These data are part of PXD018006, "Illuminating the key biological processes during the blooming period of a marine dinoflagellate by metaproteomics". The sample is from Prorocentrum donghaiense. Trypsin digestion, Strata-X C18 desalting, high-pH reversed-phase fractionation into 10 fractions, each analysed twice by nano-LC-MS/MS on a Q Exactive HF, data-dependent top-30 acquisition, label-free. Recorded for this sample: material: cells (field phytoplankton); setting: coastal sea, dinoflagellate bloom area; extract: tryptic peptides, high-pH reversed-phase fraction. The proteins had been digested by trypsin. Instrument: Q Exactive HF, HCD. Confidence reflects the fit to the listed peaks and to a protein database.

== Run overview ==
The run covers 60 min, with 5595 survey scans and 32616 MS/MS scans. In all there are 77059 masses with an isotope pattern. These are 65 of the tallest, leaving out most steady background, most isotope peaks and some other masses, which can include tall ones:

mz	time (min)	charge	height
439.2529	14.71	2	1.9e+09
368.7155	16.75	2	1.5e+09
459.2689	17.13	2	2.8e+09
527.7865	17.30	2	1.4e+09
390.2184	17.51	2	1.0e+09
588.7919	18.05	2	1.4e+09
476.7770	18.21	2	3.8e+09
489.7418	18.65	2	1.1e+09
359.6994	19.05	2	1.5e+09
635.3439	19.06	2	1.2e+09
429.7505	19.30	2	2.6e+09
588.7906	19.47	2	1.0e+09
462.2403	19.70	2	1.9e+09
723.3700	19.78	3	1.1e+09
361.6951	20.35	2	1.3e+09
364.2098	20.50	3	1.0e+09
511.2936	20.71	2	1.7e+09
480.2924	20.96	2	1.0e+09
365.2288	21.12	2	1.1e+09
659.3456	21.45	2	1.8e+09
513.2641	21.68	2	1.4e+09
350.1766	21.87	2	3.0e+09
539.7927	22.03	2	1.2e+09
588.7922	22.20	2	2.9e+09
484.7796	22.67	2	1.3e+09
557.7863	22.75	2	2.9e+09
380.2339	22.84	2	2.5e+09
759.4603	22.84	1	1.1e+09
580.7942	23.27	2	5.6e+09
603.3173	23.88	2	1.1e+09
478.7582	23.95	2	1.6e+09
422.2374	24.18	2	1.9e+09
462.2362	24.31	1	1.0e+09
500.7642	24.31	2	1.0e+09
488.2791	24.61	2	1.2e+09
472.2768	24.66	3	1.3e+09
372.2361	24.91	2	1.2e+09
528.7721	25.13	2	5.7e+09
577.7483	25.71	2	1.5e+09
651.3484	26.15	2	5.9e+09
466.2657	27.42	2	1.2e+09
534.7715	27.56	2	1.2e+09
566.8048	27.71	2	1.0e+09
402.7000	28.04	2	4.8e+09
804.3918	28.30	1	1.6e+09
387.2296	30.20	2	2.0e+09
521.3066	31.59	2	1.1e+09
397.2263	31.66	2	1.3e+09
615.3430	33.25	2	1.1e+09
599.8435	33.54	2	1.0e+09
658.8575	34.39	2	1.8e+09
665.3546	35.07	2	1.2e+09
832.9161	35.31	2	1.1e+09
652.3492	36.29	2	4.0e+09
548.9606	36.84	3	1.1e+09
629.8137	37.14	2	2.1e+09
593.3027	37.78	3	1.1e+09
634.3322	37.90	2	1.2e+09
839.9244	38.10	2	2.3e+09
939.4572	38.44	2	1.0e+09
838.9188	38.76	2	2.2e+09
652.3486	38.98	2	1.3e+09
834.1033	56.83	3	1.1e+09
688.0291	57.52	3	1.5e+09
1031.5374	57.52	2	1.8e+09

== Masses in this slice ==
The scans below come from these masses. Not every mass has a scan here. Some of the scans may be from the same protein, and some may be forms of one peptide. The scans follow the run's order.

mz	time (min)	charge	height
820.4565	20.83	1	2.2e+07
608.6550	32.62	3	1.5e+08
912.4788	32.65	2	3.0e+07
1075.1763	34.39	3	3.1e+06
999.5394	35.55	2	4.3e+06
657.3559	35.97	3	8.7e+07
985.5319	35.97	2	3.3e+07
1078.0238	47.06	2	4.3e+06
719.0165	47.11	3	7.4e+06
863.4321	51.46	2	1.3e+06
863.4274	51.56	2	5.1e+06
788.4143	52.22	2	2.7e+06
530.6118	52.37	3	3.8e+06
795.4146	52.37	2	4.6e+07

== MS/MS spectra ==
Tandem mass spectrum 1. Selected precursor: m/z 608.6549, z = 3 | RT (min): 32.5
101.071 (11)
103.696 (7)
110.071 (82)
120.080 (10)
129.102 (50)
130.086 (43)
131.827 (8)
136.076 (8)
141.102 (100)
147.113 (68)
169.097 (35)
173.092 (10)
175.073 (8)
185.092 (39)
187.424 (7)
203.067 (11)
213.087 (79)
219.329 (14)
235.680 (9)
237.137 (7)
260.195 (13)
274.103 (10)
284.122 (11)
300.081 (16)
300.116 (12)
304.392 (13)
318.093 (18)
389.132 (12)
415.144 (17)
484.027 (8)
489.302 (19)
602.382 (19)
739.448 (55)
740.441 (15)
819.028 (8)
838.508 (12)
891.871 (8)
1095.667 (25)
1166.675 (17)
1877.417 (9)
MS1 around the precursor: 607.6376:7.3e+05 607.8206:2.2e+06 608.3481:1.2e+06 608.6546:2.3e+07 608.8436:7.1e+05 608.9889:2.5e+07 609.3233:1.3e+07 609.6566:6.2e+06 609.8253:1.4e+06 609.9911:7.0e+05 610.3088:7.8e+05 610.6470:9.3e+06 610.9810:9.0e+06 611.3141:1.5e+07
Explained peaks:
101.071 → Imm-Q
110.071 → Imm-H
129.102 → y1-H2O
130.086 → y1-NH3
141.102 → a2
147.113 → y1
169.097 → b2
173.092 → AT internal
185.092 → PD-CO internal
203.067 → DS internal
213.087 → PD internal
260.195 → y2
274.103 → SDA internal
284.122 → b3
300.081 → DSD-H2O internal
300.116 → PDS internal
318.093 → DSD internal
415.144 → PDSD internal
489.302 → y4
602.382 → y5
739.448 → y6
838.508 → y7
1095.667 → y10
1166.675 → y11
What it could be:
1) APDSDATASGLVHITQIK (confidence 0.99)
Protein: S1 motif domain-containing protein (PCOR1329_LOCUS49238, A0ABN9UK49, Prorocentrum cordatum)

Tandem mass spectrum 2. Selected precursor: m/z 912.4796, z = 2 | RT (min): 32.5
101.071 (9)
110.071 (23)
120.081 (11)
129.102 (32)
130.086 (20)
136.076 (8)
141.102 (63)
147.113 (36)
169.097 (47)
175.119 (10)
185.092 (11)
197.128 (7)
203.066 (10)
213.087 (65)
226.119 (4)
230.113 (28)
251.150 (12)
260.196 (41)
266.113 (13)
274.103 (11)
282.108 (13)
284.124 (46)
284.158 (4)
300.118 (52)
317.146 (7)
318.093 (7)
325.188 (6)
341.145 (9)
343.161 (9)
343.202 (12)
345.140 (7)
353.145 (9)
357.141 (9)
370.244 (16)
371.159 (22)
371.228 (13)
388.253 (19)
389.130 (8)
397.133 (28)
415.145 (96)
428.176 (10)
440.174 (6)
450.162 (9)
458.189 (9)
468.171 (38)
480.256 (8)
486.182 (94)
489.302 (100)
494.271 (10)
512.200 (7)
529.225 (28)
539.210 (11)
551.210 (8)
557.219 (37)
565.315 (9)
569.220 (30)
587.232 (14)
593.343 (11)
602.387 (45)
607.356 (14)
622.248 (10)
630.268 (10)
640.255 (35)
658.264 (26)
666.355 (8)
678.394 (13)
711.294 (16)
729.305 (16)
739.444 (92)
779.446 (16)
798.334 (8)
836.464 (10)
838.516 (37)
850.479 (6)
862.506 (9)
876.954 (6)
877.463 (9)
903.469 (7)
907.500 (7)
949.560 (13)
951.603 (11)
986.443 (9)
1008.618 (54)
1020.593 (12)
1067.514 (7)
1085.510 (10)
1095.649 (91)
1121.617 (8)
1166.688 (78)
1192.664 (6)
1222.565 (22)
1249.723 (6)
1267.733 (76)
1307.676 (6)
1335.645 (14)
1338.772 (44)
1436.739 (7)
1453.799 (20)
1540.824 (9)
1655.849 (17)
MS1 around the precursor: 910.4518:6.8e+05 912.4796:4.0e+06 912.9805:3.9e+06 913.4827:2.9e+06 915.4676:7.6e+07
Same neutral mass as scan 1, in a different charge state and at about the same time. Shared peaks include scan 1's y1, y2, y4, y5, y6, y7, y10 and y11.
Explained peaks:
101.071 → Imm-Q
110.071 → Imm-H
129.102 → y1-H2O
130.086 → y1-NH3
141.102 → a2
147.113 → y1
169.097 → b2
185.092 → PD-CO internal
203.066 → DS internal
213.087 → PD internal
230.113 → TQ internal
251.150 → HI internal
260.196 → y2
266.113 → b3-H2O
274.103 → SDA internal
282.108 → PDS-H2O internal
284.124 → b3
300.118 → PDS internal
317.146 → TASG internal
318.093 → DSD internal
343.161 → a4
353.145 → b4-H2O
370.244 → y3-H2O
371.159 → b4
371.228 → y3-NH3
388.253 → y3
389.130 → DSDA internal
415.145 → PDSD internal
458.189 → a5
468.171 → b5-H2O
480.256 → HITQ internal
486.182 → b5
489.302 → y4
529.225 → a6
539.210 → b6-H2O
557.219 → b6
587.232 → PDSDAT internal
602.387 → y5
630.268 → a7
640.255 → b7-H2O
658.264 → b7
711.294 → b8-H2O
729.305 → b8
739.444 → y6
838.516 → y7
876.954 → y17++
877.463 → y17++ iso1
903.469 → p-H2O++
951.603 → y8
986.443 → b11
1008.618 → y9
1085.510 → b12
1095.649 → y10
1166.688 → y11
1222.565 → b13
1249.723 → y12-H2O
1267.733 → y12
1335.645 → b14
1338.772 → y13
1453.799 → y14
1540.824 → y15
1655.849 → y16
What it could be:
1) APDSDATASGLVHITQIK (confidence 0.99)
Protein: S1 motif domain-containing protein (PCOR1329_LOCUS49238, A0ABN9UK49, Prorocentrum cordatum)

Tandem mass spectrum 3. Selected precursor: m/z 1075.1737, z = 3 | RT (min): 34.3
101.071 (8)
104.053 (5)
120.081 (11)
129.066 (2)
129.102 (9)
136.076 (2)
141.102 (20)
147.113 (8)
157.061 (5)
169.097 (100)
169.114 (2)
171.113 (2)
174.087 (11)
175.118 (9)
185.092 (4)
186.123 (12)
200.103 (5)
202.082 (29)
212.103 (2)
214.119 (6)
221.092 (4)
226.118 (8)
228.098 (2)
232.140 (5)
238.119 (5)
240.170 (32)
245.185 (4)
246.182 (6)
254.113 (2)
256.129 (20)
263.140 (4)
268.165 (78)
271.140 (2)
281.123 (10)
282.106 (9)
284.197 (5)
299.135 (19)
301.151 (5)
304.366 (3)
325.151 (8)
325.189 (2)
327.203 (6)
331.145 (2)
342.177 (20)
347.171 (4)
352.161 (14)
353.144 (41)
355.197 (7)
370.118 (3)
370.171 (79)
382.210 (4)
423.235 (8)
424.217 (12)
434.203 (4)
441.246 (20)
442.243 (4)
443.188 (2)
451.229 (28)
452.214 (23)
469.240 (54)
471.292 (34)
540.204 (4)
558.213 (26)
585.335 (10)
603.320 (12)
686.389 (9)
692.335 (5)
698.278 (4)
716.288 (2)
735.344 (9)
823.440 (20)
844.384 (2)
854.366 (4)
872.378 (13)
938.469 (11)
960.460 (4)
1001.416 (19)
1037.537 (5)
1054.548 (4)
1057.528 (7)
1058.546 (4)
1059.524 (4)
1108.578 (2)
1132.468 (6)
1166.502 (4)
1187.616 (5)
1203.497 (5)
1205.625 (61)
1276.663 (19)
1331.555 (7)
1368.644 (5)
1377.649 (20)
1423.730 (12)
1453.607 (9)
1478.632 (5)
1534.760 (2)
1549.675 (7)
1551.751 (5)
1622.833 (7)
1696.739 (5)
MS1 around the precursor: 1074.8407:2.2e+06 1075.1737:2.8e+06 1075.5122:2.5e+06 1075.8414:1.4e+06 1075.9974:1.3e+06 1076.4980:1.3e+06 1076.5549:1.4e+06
Explained peaks:
101.071 → Imm-Q
104.053 → Imm-M
120.081 → Imm-F
129.102 → y1-H2O
141.102 → PA-CO internal
147.113 → y1
169.097 → PA internal
171.113 → AV internal
174.087 → a2
185.092 → SP internal
200.103 → AQ internal
202.082 → b2
212.103 → NP internal
226.118 → PQ internal
238.119 → SPA-H2O internal
246.182 → y2
256.129 → SPA internal
268.165 → PAV internal
271.140 → a3
281.123 → b3-H2O
282.106 → b3-NH3
299.135 → b3
325.189 → PQV internal
331.145 → MAQ internal
342.177 → a4
347.171 → AQF internal
352.161 → b4-H2O
353.144 → b4-NH3
355.197 → SPAV internal
370.171 → b4
441.246 → a5
443.188 → PGGSGS internal
451.229 → b5-H2O
452.214 → b5-NH3
469.240 → b5
471.292 → y4
585.335 → y5
603.320 → y11++
686.389 → y6
823.440 → y7
938.469 → y8
1037.537 → y9
1108.578 → y10
1166.502 → b14-H2O
1187.616 → y11-H2O
1205.625 → y11
1276.663 → y12
1368.644 → y28-H2O++
1377.649 → y28++
1423.730 → y13
1534.760 → y14-NH3
1622.833 → y15
What it could be:
1) NSPAVPGGSGSDGTGVEMAQFAPAVDHTNPQVK at M+1 (confidence 0.99)
Protein: Fibronectin type-III domain-containing protein (PCOR1329_LOCUS52719, A0ABN9UXX3, Prorocentrum cordatum)

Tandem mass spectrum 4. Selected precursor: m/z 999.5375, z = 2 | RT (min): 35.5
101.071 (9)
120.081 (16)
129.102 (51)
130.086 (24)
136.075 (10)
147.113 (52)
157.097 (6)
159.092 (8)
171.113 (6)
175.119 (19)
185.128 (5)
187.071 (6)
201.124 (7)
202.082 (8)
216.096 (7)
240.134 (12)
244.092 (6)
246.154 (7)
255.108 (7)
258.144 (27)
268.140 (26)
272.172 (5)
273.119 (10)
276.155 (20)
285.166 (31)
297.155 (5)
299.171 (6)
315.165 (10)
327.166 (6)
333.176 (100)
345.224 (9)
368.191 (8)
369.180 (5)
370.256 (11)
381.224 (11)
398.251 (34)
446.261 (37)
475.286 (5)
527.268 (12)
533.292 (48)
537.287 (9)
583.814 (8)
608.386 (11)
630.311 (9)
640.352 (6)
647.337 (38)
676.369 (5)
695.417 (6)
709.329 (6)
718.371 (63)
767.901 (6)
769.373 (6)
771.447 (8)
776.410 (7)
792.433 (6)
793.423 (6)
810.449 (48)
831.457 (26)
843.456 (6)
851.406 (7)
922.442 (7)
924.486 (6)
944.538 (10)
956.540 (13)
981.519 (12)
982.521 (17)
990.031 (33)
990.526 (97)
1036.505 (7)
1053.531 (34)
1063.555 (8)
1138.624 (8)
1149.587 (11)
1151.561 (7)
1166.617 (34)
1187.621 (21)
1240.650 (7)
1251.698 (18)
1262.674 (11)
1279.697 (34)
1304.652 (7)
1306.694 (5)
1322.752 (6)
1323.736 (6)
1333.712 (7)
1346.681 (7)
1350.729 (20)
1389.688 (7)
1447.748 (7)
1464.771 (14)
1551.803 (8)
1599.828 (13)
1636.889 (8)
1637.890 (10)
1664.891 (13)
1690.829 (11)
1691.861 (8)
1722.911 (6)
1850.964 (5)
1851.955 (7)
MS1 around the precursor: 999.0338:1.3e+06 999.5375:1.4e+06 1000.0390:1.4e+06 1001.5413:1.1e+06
Explained peaks:
101.071 → a1
129.102 → y1-H2O
130.086 → y1-NH3
147.113 → y1
171.113 → LG internal
185.128 → IA internal
187.071 → GE internal
201.124 → LS internal
202.082 → SN internal
216.096 → NE-CO internal
244.092 → NE internal
255.108 → ASN-H2O internal
258.144 → y2-H2O
268.140 → b2-NH3
273.119 → ASN internal
276.155 → y2
285.166 → b2
315.165 → y3-H2O
333.176 → y3
370.256 → a3
381.224 → b3-NH3
398.251 → b3
446.261 → y4
527.268 → b9++
537.287 → y10++
583.814 → b10++
608.386 → b5
630.311 → y6-NH3
640.352 → b11++
647.337 → y6
695.417 → b6
718.371 → y7
767.901 → b14-NH3++
776.410 → b14++
792.433 → b7-H2O
793.423 → b7-NH3
810.449 → b7
831.457 → y8
924.486 → b8
944.538 → y9
990.031 → p-H2O++
990.526 → p-NH3++
1036.505 → b9-NH3
1053.531 → b9
1138.624 → a10
1149.587 → b10-NH3
1166.617 → b10
1187.621 → y11
1251.698 → a11
1262.674 → b11-NH3
1279.697 → b11
1333.712 → b12-NH3
1350.729 → b12
1389.688 → y13
1551.803 → b14
1599.828 → y15
1636.889 → a15
1637.890 → a15 iso1
1664.891 → b15
1850.964 → b17
1851.955 → y17-NH3
What it could be:
1) QRIPLSDNEIIASNLGEK at M+1 (confidence 0.85)
2) QRIPLSDNEIIANSLGEK at M+1 (confidence 0.10)
The order of two neighbouring residues is in doubt.
Protein: a variant or close relative of 60S ribosomal protein L7 (PCOR1329_LOCUS8252, A0ABN9Q3F0, Prorocentrum cordatum)

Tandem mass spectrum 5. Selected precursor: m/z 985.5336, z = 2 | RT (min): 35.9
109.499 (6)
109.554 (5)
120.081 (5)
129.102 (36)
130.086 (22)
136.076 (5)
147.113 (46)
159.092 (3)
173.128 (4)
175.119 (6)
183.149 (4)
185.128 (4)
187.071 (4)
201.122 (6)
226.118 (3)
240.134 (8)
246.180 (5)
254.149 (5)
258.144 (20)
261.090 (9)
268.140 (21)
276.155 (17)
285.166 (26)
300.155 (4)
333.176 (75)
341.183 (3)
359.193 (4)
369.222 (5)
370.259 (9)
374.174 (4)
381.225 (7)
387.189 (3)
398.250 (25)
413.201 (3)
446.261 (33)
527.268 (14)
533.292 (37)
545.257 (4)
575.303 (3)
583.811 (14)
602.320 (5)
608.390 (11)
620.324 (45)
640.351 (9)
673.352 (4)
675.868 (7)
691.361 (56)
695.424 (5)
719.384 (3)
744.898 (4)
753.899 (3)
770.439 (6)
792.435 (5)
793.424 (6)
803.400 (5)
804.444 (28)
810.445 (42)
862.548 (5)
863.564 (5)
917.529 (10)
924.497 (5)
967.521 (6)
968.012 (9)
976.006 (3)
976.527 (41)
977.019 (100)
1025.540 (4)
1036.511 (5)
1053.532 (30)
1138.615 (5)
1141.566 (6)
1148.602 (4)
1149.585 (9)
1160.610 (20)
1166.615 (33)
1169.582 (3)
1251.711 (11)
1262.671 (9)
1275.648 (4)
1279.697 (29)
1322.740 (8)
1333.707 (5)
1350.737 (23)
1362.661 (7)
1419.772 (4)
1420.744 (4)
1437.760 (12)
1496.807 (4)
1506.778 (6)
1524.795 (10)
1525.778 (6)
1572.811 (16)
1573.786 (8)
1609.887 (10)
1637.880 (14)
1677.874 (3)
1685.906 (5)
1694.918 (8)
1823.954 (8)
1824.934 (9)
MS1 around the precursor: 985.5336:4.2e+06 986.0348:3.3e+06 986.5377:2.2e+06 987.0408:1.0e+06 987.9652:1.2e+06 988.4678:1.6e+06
Explained peaks: no ion series assigned
What it could be: unknown

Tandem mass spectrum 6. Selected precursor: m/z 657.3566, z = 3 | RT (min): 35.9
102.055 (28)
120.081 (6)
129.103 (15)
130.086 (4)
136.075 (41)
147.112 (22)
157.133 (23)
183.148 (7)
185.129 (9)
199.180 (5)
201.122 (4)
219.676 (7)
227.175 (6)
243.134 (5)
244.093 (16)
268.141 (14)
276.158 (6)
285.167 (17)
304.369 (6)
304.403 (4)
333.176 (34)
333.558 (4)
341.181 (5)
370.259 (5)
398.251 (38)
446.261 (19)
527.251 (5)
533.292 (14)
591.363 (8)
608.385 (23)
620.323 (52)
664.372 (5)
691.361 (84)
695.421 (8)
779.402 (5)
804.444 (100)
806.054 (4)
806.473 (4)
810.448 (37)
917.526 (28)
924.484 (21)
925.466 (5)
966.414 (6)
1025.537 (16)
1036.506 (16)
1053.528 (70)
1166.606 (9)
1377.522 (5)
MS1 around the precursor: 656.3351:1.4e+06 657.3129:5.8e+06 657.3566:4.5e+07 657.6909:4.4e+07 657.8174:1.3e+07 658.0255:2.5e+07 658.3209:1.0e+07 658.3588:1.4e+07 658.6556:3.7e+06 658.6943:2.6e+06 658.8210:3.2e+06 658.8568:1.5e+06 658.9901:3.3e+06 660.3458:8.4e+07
Explained peaks: no ion series assigned
What it could be: unidentified

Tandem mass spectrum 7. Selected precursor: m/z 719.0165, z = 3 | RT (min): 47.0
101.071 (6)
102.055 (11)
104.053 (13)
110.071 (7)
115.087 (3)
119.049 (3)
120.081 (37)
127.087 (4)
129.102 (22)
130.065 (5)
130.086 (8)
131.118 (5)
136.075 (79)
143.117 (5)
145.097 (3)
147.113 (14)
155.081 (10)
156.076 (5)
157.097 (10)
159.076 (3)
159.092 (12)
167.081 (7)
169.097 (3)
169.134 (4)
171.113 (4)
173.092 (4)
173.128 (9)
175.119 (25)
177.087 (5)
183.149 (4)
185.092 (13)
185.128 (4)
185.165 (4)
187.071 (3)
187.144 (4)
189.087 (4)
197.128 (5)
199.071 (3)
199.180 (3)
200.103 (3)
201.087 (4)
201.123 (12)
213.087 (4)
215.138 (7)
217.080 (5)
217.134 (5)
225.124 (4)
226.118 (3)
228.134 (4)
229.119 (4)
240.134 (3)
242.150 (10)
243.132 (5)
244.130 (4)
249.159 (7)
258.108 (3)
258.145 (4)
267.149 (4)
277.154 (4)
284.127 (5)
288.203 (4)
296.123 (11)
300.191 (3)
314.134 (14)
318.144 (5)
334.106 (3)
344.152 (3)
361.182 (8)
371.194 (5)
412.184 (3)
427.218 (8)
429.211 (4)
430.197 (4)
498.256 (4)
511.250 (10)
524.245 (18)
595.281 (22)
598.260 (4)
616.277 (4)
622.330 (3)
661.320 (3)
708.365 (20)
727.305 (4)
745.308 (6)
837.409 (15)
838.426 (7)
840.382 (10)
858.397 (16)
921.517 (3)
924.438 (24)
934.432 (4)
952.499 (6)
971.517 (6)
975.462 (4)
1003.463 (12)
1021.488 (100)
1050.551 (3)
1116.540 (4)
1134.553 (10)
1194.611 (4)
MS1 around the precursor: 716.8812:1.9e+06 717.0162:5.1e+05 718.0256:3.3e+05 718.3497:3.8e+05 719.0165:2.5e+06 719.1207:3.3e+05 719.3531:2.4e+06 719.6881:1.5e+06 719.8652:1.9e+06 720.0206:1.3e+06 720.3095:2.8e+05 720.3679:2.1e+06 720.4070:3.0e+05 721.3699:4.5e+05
Explained peaks:
102.055 → a1
136.075 → Imm-Y
157.097 → PS-CO internal
159.076 → a2
159.092 → Imm-W
167.081 → PS-H2O internal
175.119 → y1
185.092 → PS internal
185.128 → LA internal
187.071 → b2
189.087 → SE-CO internal
199.071 → SE-H2O internal
215.138 → EL-CO internal
217.080 → SE internal
225.124 → EL-H2O internal
243.132 → EL internal
244.130 → DK internal
249.159 → LY-CO internal
277.154 → LY internal
296.123 → PSE-H2O internal
314.134 → PSE internal
344.152 → y3-NH3
361.182 → y3
412.184 → b4-H2O
427.218 → IPSE internal
429.211 → WEL internal
430.197 → b4
498.256 → PSELA internal
511.250 → y9++
524.245 → y4
595.281 → y5
598.260 → b5-H2O
616.277 → b5
661.320 → PSELAY internal
708.365 → y6
727.305 → b6-H2O
745.308 → b6
837.409 → y7
840.382 → b7-H2O
858.397 → b7
924.438 → y8
1021.488 → y9
1116.540 → b9-H2O
1134.553 → b9
What it could be:
1) EGDKWELYIPSELAYGER (confidence 0.99)
Protein: peptidylprolyl isomerase (PCOR1329_LOCUS66596, A0ABN9WI33, Prorocentrum cordatum)

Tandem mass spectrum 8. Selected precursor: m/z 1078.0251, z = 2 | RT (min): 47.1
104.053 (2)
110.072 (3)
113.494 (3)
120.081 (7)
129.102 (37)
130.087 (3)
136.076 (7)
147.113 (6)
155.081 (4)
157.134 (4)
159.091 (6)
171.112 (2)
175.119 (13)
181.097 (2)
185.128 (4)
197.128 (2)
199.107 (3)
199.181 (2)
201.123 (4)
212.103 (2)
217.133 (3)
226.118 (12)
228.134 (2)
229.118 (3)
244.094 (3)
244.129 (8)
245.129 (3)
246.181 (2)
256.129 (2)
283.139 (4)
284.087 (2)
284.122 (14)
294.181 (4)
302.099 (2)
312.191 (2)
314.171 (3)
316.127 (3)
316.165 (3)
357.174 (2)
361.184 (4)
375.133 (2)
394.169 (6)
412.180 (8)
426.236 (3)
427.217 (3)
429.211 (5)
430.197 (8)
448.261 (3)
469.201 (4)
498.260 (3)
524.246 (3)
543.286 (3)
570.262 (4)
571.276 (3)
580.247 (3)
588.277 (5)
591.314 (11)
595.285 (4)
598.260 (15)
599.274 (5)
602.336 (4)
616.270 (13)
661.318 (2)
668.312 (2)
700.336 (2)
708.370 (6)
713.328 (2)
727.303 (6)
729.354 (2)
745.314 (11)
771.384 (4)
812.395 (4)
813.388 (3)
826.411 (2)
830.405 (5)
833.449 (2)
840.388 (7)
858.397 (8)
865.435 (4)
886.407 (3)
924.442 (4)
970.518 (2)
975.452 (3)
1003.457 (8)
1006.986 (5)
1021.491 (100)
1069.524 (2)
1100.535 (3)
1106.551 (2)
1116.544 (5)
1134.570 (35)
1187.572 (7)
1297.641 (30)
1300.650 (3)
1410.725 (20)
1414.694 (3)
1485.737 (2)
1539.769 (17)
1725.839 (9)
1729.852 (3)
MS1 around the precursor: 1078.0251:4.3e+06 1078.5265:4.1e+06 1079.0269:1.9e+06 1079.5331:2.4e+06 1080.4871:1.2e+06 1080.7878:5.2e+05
Same neutral mass as scan 7, in a different charge state and at about the same time. Recurring here: scan 7's b7, y1, y3, y4, y5, y6, y8 and y9.
Explained peaks:
136.076 → Imm-Y
157.134 → LA-CO internal
159.091 → Imm-W
175.119 → y1
185.128 → LA internal
244.129 → DK internal
284.087 → b3-H2O
302.099 → b3
314.171 → ELA internal
316.127 → WE internal
361.184 → y3
412.180 → b4-H2O
427.217 → IPSE internal
429.211 → WEL internal
430.197 → b4
524.246 → y4
588.277 → a5
595.285 → y5
598.260 → b5-H2O
616.270 → b5
661.318 → PSELAY internal
708.370 → y6
727.303 → b6-H2O
745.314 → b6
830.405 → a7
840.388 → b7-H2O
858.397 → b7
924.442 → y8
1003.457 → b8-H2O
1021.491 → y9
1069.524 → p-NH3++
1116.544 → b9-H2O
1134.570 → y10
1297.641 → y11
1410.725 → y12
1539.769 → y13
1725.839 → y14
What it could be:
1) EGDKWELYIPSELAYGER (confidence 0.99)
Protein: peptidylprolyl isomerase (PCOR1329_LOCUS66596, A0ABN9WI33, Prorocentrum cordatum)

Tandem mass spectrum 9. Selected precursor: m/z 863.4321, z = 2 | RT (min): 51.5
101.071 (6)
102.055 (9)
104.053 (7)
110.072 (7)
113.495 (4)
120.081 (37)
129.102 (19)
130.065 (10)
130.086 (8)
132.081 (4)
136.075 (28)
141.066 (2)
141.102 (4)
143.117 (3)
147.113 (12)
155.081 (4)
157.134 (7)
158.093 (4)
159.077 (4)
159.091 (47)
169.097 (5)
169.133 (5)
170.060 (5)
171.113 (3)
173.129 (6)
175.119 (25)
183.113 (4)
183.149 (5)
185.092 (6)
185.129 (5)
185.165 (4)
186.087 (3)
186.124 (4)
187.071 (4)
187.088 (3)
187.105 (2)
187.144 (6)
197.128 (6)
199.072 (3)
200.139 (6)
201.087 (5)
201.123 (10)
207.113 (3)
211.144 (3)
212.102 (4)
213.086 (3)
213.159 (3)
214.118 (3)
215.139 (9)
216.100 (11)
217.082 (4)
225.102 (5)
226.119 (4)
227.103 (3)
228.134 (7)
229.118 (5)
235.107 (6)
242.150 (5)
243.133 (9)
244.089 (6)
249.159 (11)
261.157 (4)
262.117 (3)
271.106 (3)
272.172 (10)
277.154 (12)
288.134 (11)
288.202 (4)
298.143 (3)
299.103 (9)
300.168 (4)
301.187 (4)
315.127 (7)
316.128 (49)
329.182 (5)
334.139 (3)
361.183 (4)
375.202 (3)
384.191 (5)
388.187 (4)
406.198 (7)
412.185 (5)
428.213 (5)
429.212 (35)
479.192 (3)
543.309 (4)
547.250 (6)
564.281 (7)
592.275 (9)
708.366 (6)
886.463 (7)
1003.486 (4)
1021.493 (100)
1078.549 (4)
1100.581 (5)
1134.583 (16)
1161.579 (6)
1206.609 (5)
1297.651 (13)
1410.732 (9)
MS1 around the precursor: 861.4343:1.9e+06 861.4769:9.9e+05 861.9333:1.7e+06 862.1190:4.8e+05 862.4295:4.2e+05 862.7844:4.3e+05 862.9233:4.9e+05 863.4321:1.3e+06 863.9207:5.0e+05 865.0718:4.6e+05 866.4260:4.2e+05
Relative to scan 7, this peptide measures about 429.18 Da lighter. The peaks in common include scan 7's y1, y3, y6 and y9. Moved by the same mass: scan 7's b6 to 316.128 (b2 here), b7 to 429.212 (b3 here).
Explained peaks:
102.055 → Imm-E
136.075 → Imm-Y
157.134 → LA-CO internal
158.093 → y1-NH3
159.077 → GE-CO internal
159.091 → Imm-W
175.119 → y1
183.149 → IP-CO internal
185.092 → PS internal
185.129 → LA internal
187.071 → GE internal
199.072 → SE-H2O internal
207.113 → AY-CO internal
211.144 → IP internal
215.139 → EL-CO internal
217.082 → SE internal
235.107 → AY internal
243.133 → EL internal
249.159 → LY-CO internal
277.154 → LY internal
288.134 → a2
316.128 → b2
361.183 → y3
388.187 → ELY-H2O internal
406.198 → ELY internal
429.212 → b3
564.281 → a4
592.275 → b4
708.366 → y6
1003.486 → y9-H2O
1021.493 → y9
1134.583 → y10
1297.651 → y11
1410.732 → y12
What it could be:
1) WELYIPSELAYGER (confidence 0.90)
Protein: peptidylprolyl isomerase (PCOR1329_LOCUS66596, A0ABN9WI33, Prorocentrum cordatum)

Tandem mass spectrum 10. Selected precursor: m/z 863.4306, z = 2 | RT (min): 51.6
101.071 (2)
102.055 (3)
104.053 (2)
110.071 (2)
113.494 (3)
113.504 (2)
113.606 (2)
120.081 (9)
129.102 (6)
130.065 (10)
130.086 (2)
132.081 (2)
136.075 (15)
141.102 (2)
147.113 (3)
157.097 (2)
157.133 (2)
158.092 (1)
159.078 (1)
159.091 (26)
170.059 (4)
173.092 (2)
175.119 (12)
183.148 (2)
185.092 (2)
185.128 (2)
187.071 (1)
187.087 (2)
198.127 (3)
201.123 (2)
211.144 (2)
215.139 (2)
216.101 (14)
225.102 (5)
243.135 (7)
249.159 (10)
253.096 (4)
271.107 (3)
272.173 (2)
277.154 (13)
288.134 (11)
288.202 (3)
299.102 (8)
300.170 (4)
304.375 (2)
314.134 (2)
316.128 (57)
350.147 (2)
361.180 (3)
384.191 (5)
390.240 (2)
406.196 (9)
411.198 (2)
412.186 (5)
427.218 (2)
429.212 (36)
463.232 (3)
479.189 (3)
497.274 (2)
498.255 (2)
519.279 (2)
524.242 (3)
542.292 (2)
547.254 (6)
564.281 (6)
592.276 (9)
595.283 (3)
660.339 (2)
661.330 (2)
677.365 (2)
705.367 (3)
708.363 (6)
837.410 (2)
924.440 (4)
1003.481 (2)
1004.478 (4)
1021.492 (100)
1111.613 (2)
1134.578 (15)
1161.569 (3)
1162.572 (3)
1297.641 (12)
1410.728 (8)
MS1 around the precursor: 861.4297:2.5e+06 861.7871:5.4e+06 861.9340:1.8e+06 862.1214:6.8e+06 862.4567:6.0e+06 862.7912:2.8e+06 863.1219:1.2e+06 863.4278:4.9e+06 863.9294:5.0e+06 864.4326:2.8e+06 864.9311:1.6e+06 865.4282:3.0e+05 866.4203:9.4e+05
The same precursor as scan 9 and at about the same time. The peaks in common include scan 9's b4, y1, y3, y6, y9, y10, y11 and y12.
Explained peaks:
102.055 → Imm-E
136.075 → Imm-Y
157.097 → PS-CO internal
157.133 → LA-CO internal
158.092 → y1-NH3
159.078 → GE-CO internal
159.091 → Imm-W
175.119 → y1
183.148 → IP-CO internal
185.092 → PS internal
185.128 → LA internal
187.071 → GE internal
211.144 → IP internal
215.139 → EL-CO internal
243.135 → EL internal
249.159 → LY-CO internal
277.154 → LY internal
288.134 → a2
314.134 → PSE internal
316.128 → b2
361.180 → y3
390.240 → LYI internal
406.196 → ELY internal
411.198 → b3-H2O
427.218 → IPSE internal
429.212 → b3
498.255 → PSELA internal
519.279 → ELYI internal
524.242 → y4
564.281 → a4
592.276 → b4
595.283 → y5
677.365 → a5
705.367 → b5
708.363 → y6
837.410 → y7
924.440 → y8
1003.481 → y9-H2O
1021.492 → y9
1134.578 → y10
1297.641 → y11
1410.728 → y12
What it could be:
1) WELYIPSELAYGER (confidence 0.99)
Protein: peptidylprolyl isomerase (PCOR1329_LOCUS66596, A0ABN9WI33, Prorocentrum cordatum)

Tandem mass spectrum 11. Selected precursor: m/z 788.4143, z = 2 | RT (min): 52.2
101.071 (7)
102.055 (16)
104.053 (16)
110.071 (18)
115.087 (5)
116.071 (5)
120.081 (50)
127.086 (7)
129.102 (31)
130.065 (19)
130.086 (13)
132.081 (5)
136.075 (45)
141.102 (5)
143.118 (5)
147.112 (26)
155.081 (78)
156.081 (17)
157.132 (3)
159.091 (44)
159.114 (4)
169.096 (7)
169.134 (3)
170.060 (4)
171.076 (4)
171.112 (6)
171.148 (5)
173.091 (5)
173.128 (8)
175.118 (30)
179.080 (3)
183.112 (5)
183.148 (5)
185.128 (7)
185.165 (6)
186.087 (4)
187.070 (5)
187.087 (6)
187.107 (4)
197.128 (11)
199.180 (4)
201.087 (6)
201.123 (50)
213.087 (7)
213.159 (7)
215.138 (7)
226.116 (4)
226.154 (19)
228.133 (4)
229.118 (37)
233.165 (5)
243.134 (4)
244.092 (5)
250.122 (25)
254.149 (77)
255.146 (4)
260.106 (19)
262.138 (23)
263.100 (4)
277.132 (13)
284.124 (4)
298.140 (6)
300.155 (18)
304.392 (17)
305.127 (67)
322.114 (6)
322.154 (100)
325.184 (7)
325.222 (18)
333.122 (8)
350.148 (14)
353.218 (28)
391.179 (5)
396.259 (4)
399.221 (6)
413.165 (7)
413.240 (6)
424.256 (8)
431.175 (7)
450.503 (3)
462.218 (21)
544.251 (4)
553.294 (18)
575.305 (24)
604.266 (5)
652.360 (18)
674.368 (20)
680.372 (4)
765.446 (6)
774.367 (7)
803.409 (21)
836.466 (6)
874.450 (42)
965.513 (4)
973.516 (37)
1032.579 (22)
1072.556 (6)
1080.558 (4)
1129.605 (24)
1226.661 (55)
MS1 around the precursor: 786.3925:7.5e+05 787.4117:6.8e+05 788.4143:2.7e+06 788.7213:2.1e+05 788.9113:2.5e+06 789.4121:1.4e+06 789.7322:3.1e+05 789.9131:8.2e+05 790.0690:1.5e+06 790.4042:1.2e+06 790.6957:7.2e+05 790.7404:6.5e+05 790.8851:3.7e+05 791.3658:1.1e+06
Explained peaks:
102.055 → Imm-E
129.102 → y1-H2O
130.086 → y1-NH3
136.075 → Imm-Y
147.112 → y1
159.091 → Imm-W
254.149 → PGV internal
262.138 → y2
300.155 → VAE internal
322.154 → a2
350.148 → b2
353.218 → PGVV internal
391.179 → y3
399.221 → VVAE internal
413.240 → AEVL internal
424.256 → PGVVA internal
462.218 → y4
553.294 → PGVVAE internal
575.305 → y5
674.368 → y6
803.409 → y7
874.450 → y8
973.516 → y9
1129.605 → y11
1226.661 → y12
What it could be:
1) WYPGVVAEVLAEDK (confidence 0.90)
Protein: S1 motif domain-containing protein (PCOR1329_LOCUS49238, A0ABN9UK49, Prorocentrum cordatum)

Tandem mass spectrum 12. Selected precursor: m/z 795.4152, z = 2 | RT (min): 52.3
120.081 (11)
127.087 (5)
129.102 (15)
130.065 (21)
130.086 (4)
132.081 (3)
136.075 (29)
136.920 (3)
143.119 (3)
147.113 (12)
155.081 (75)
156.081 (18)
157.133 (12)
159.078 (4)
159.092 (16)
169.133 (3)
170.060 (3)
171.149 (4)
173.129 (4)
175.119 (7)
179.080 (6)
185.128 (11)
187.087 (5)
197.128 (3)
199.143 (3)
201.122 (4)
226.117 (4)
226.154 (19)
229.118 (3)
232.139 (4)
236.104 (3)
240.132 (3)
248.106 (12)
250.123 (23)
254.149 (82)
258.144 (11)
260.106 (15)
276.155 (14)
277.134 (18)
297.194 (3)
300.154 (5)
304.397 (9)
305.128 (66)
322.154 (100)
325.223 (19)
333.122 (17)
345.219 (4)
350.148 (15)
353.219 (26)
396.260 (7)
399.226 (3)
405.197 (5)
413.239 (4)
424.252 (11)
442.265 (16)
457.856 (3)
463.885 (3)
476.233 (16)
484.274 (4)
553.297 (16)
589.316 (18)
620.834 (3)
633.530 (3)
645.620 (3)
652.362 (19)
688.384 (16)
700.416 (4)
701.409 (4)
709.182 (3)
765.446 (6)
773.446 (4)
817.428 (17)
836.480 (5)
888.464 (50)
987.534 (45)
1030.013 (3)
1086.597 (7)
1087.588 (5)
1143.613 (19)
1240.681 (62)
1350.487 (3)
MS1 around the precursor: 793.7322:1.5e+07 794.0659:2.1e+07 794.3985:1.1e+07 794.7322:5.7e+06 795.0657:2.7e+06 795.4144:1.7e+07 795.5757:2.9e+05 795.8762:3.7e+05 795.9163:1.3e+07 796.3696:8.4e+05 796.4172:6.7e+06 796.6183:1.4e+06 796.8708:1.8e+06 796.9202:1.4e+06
Explained peaks: no ion series assigned
What it could be: unidentified

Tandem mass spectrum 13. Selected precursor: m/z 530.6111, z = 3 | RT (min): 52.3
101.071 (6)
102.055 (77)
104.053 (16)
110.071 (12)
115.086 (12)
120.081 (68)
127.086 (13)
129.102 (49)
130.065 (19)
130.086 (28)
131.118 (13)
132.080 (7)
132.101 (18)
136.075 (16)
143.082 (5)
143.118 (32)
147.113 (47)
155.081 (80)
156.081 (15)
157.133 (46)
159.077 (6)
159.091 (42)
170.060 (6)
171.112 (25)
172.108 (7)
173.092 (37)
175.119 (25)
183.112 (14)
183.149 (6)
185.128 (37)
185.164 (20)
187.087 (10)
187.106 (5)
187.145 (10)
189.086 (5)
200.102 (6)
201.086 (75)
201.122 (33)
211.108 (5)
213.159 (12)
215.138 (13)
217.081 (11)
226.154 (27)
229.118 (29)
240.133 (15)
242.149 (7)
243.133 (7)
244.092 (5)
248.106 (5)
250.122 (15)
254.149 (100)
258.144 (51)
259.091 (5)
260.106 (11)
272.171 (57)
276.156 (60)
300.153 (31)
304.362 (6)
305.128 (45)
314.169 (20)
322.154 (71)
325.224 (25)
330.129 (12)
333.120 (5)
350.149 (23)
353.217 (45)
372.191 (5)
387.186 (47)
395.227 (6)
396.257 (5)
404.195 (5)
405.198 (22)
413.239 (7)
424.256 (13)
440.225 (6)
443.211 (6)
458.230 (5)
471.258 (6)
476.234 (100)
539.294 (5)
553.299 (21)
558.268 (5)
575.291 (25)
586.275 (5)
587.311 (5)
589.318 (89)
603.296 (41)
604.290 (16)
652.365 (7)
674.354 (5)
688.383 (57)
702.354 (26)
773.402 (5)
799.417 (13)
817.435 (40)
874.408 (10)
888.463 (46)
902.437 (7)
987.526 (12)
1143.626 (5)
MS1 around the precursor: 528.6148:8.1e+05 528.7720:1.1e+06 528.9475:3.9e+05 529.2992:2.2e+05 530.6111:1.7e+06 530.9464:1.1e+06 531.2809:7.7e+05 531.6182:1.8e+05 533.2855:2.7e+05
Explained peaks: no ion series assigned
What it could be: no confident match

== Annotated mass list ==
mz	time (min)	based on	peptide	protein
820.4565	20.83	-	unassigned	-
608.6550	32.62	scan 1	APDSDATASGLVHITQIK	S1 motif domain-containing protein (A0ABN9UK49)
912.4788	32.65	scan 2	APDSDATASGLVHITQIK	S1 motif domain-containing protein (A0ABN9UK49)
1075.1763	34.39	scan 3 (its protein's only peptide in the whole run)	NSPAVPGGSGSDGTGVEMAQFAPAVDHTNPQVK at M+1	Fibronectin type-III domain-containing protein (A0ABN9UXX3) (rests on one peptide)
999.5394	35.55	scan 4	QRIPLSDNEIIASNLGEK at M+1	a variant or close relative of 60S ribosomal protein L7 (A0ABN9Q3F0)
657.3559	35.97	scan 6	unassigned	-
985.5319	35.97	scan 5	unassigned	-
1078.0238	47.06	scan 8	EGDKWELYIPSELAYGER	peptidylprolyl isomerase (A0ABN9WI33)
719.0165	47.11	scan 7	EGDKWELYIPSELAYGER	peptidylprolyl isomerase (A0ABN9WI33)
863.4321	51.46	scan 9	WELYIPSELAYGER	peptidylprolyl isomerase (A0ABN9WI33)
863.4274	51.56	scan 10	WELYIPSELAYGER	peptidylprolyl isomerase (A0ABN9WI33)
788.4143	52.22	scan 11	WYPGVVAEVLAEDK	S1 motif domain-containing protein (A0ABN9UK49)
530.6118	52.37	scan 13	unassigned	-
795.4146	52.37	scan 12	unassigned	-

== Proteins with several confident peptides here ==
- Scans 1, 2 and 11: 2 peptides of S1 motif domain-containing protein (PCOR1329_LOCUS49238, A0ABN9UK49, Prorocentrum cordatum). These scans cover residues 23-36 and 344-361 of its 402 residues.
- Scans 7, 8, 9 and 10: 2 peptides of peptidylprolyl isomerase (PCOR1329_LOCUS66596, A0ABN9WI33, Prorocentrum cordatum). These scans cover residues 152-169 of its 192 residues.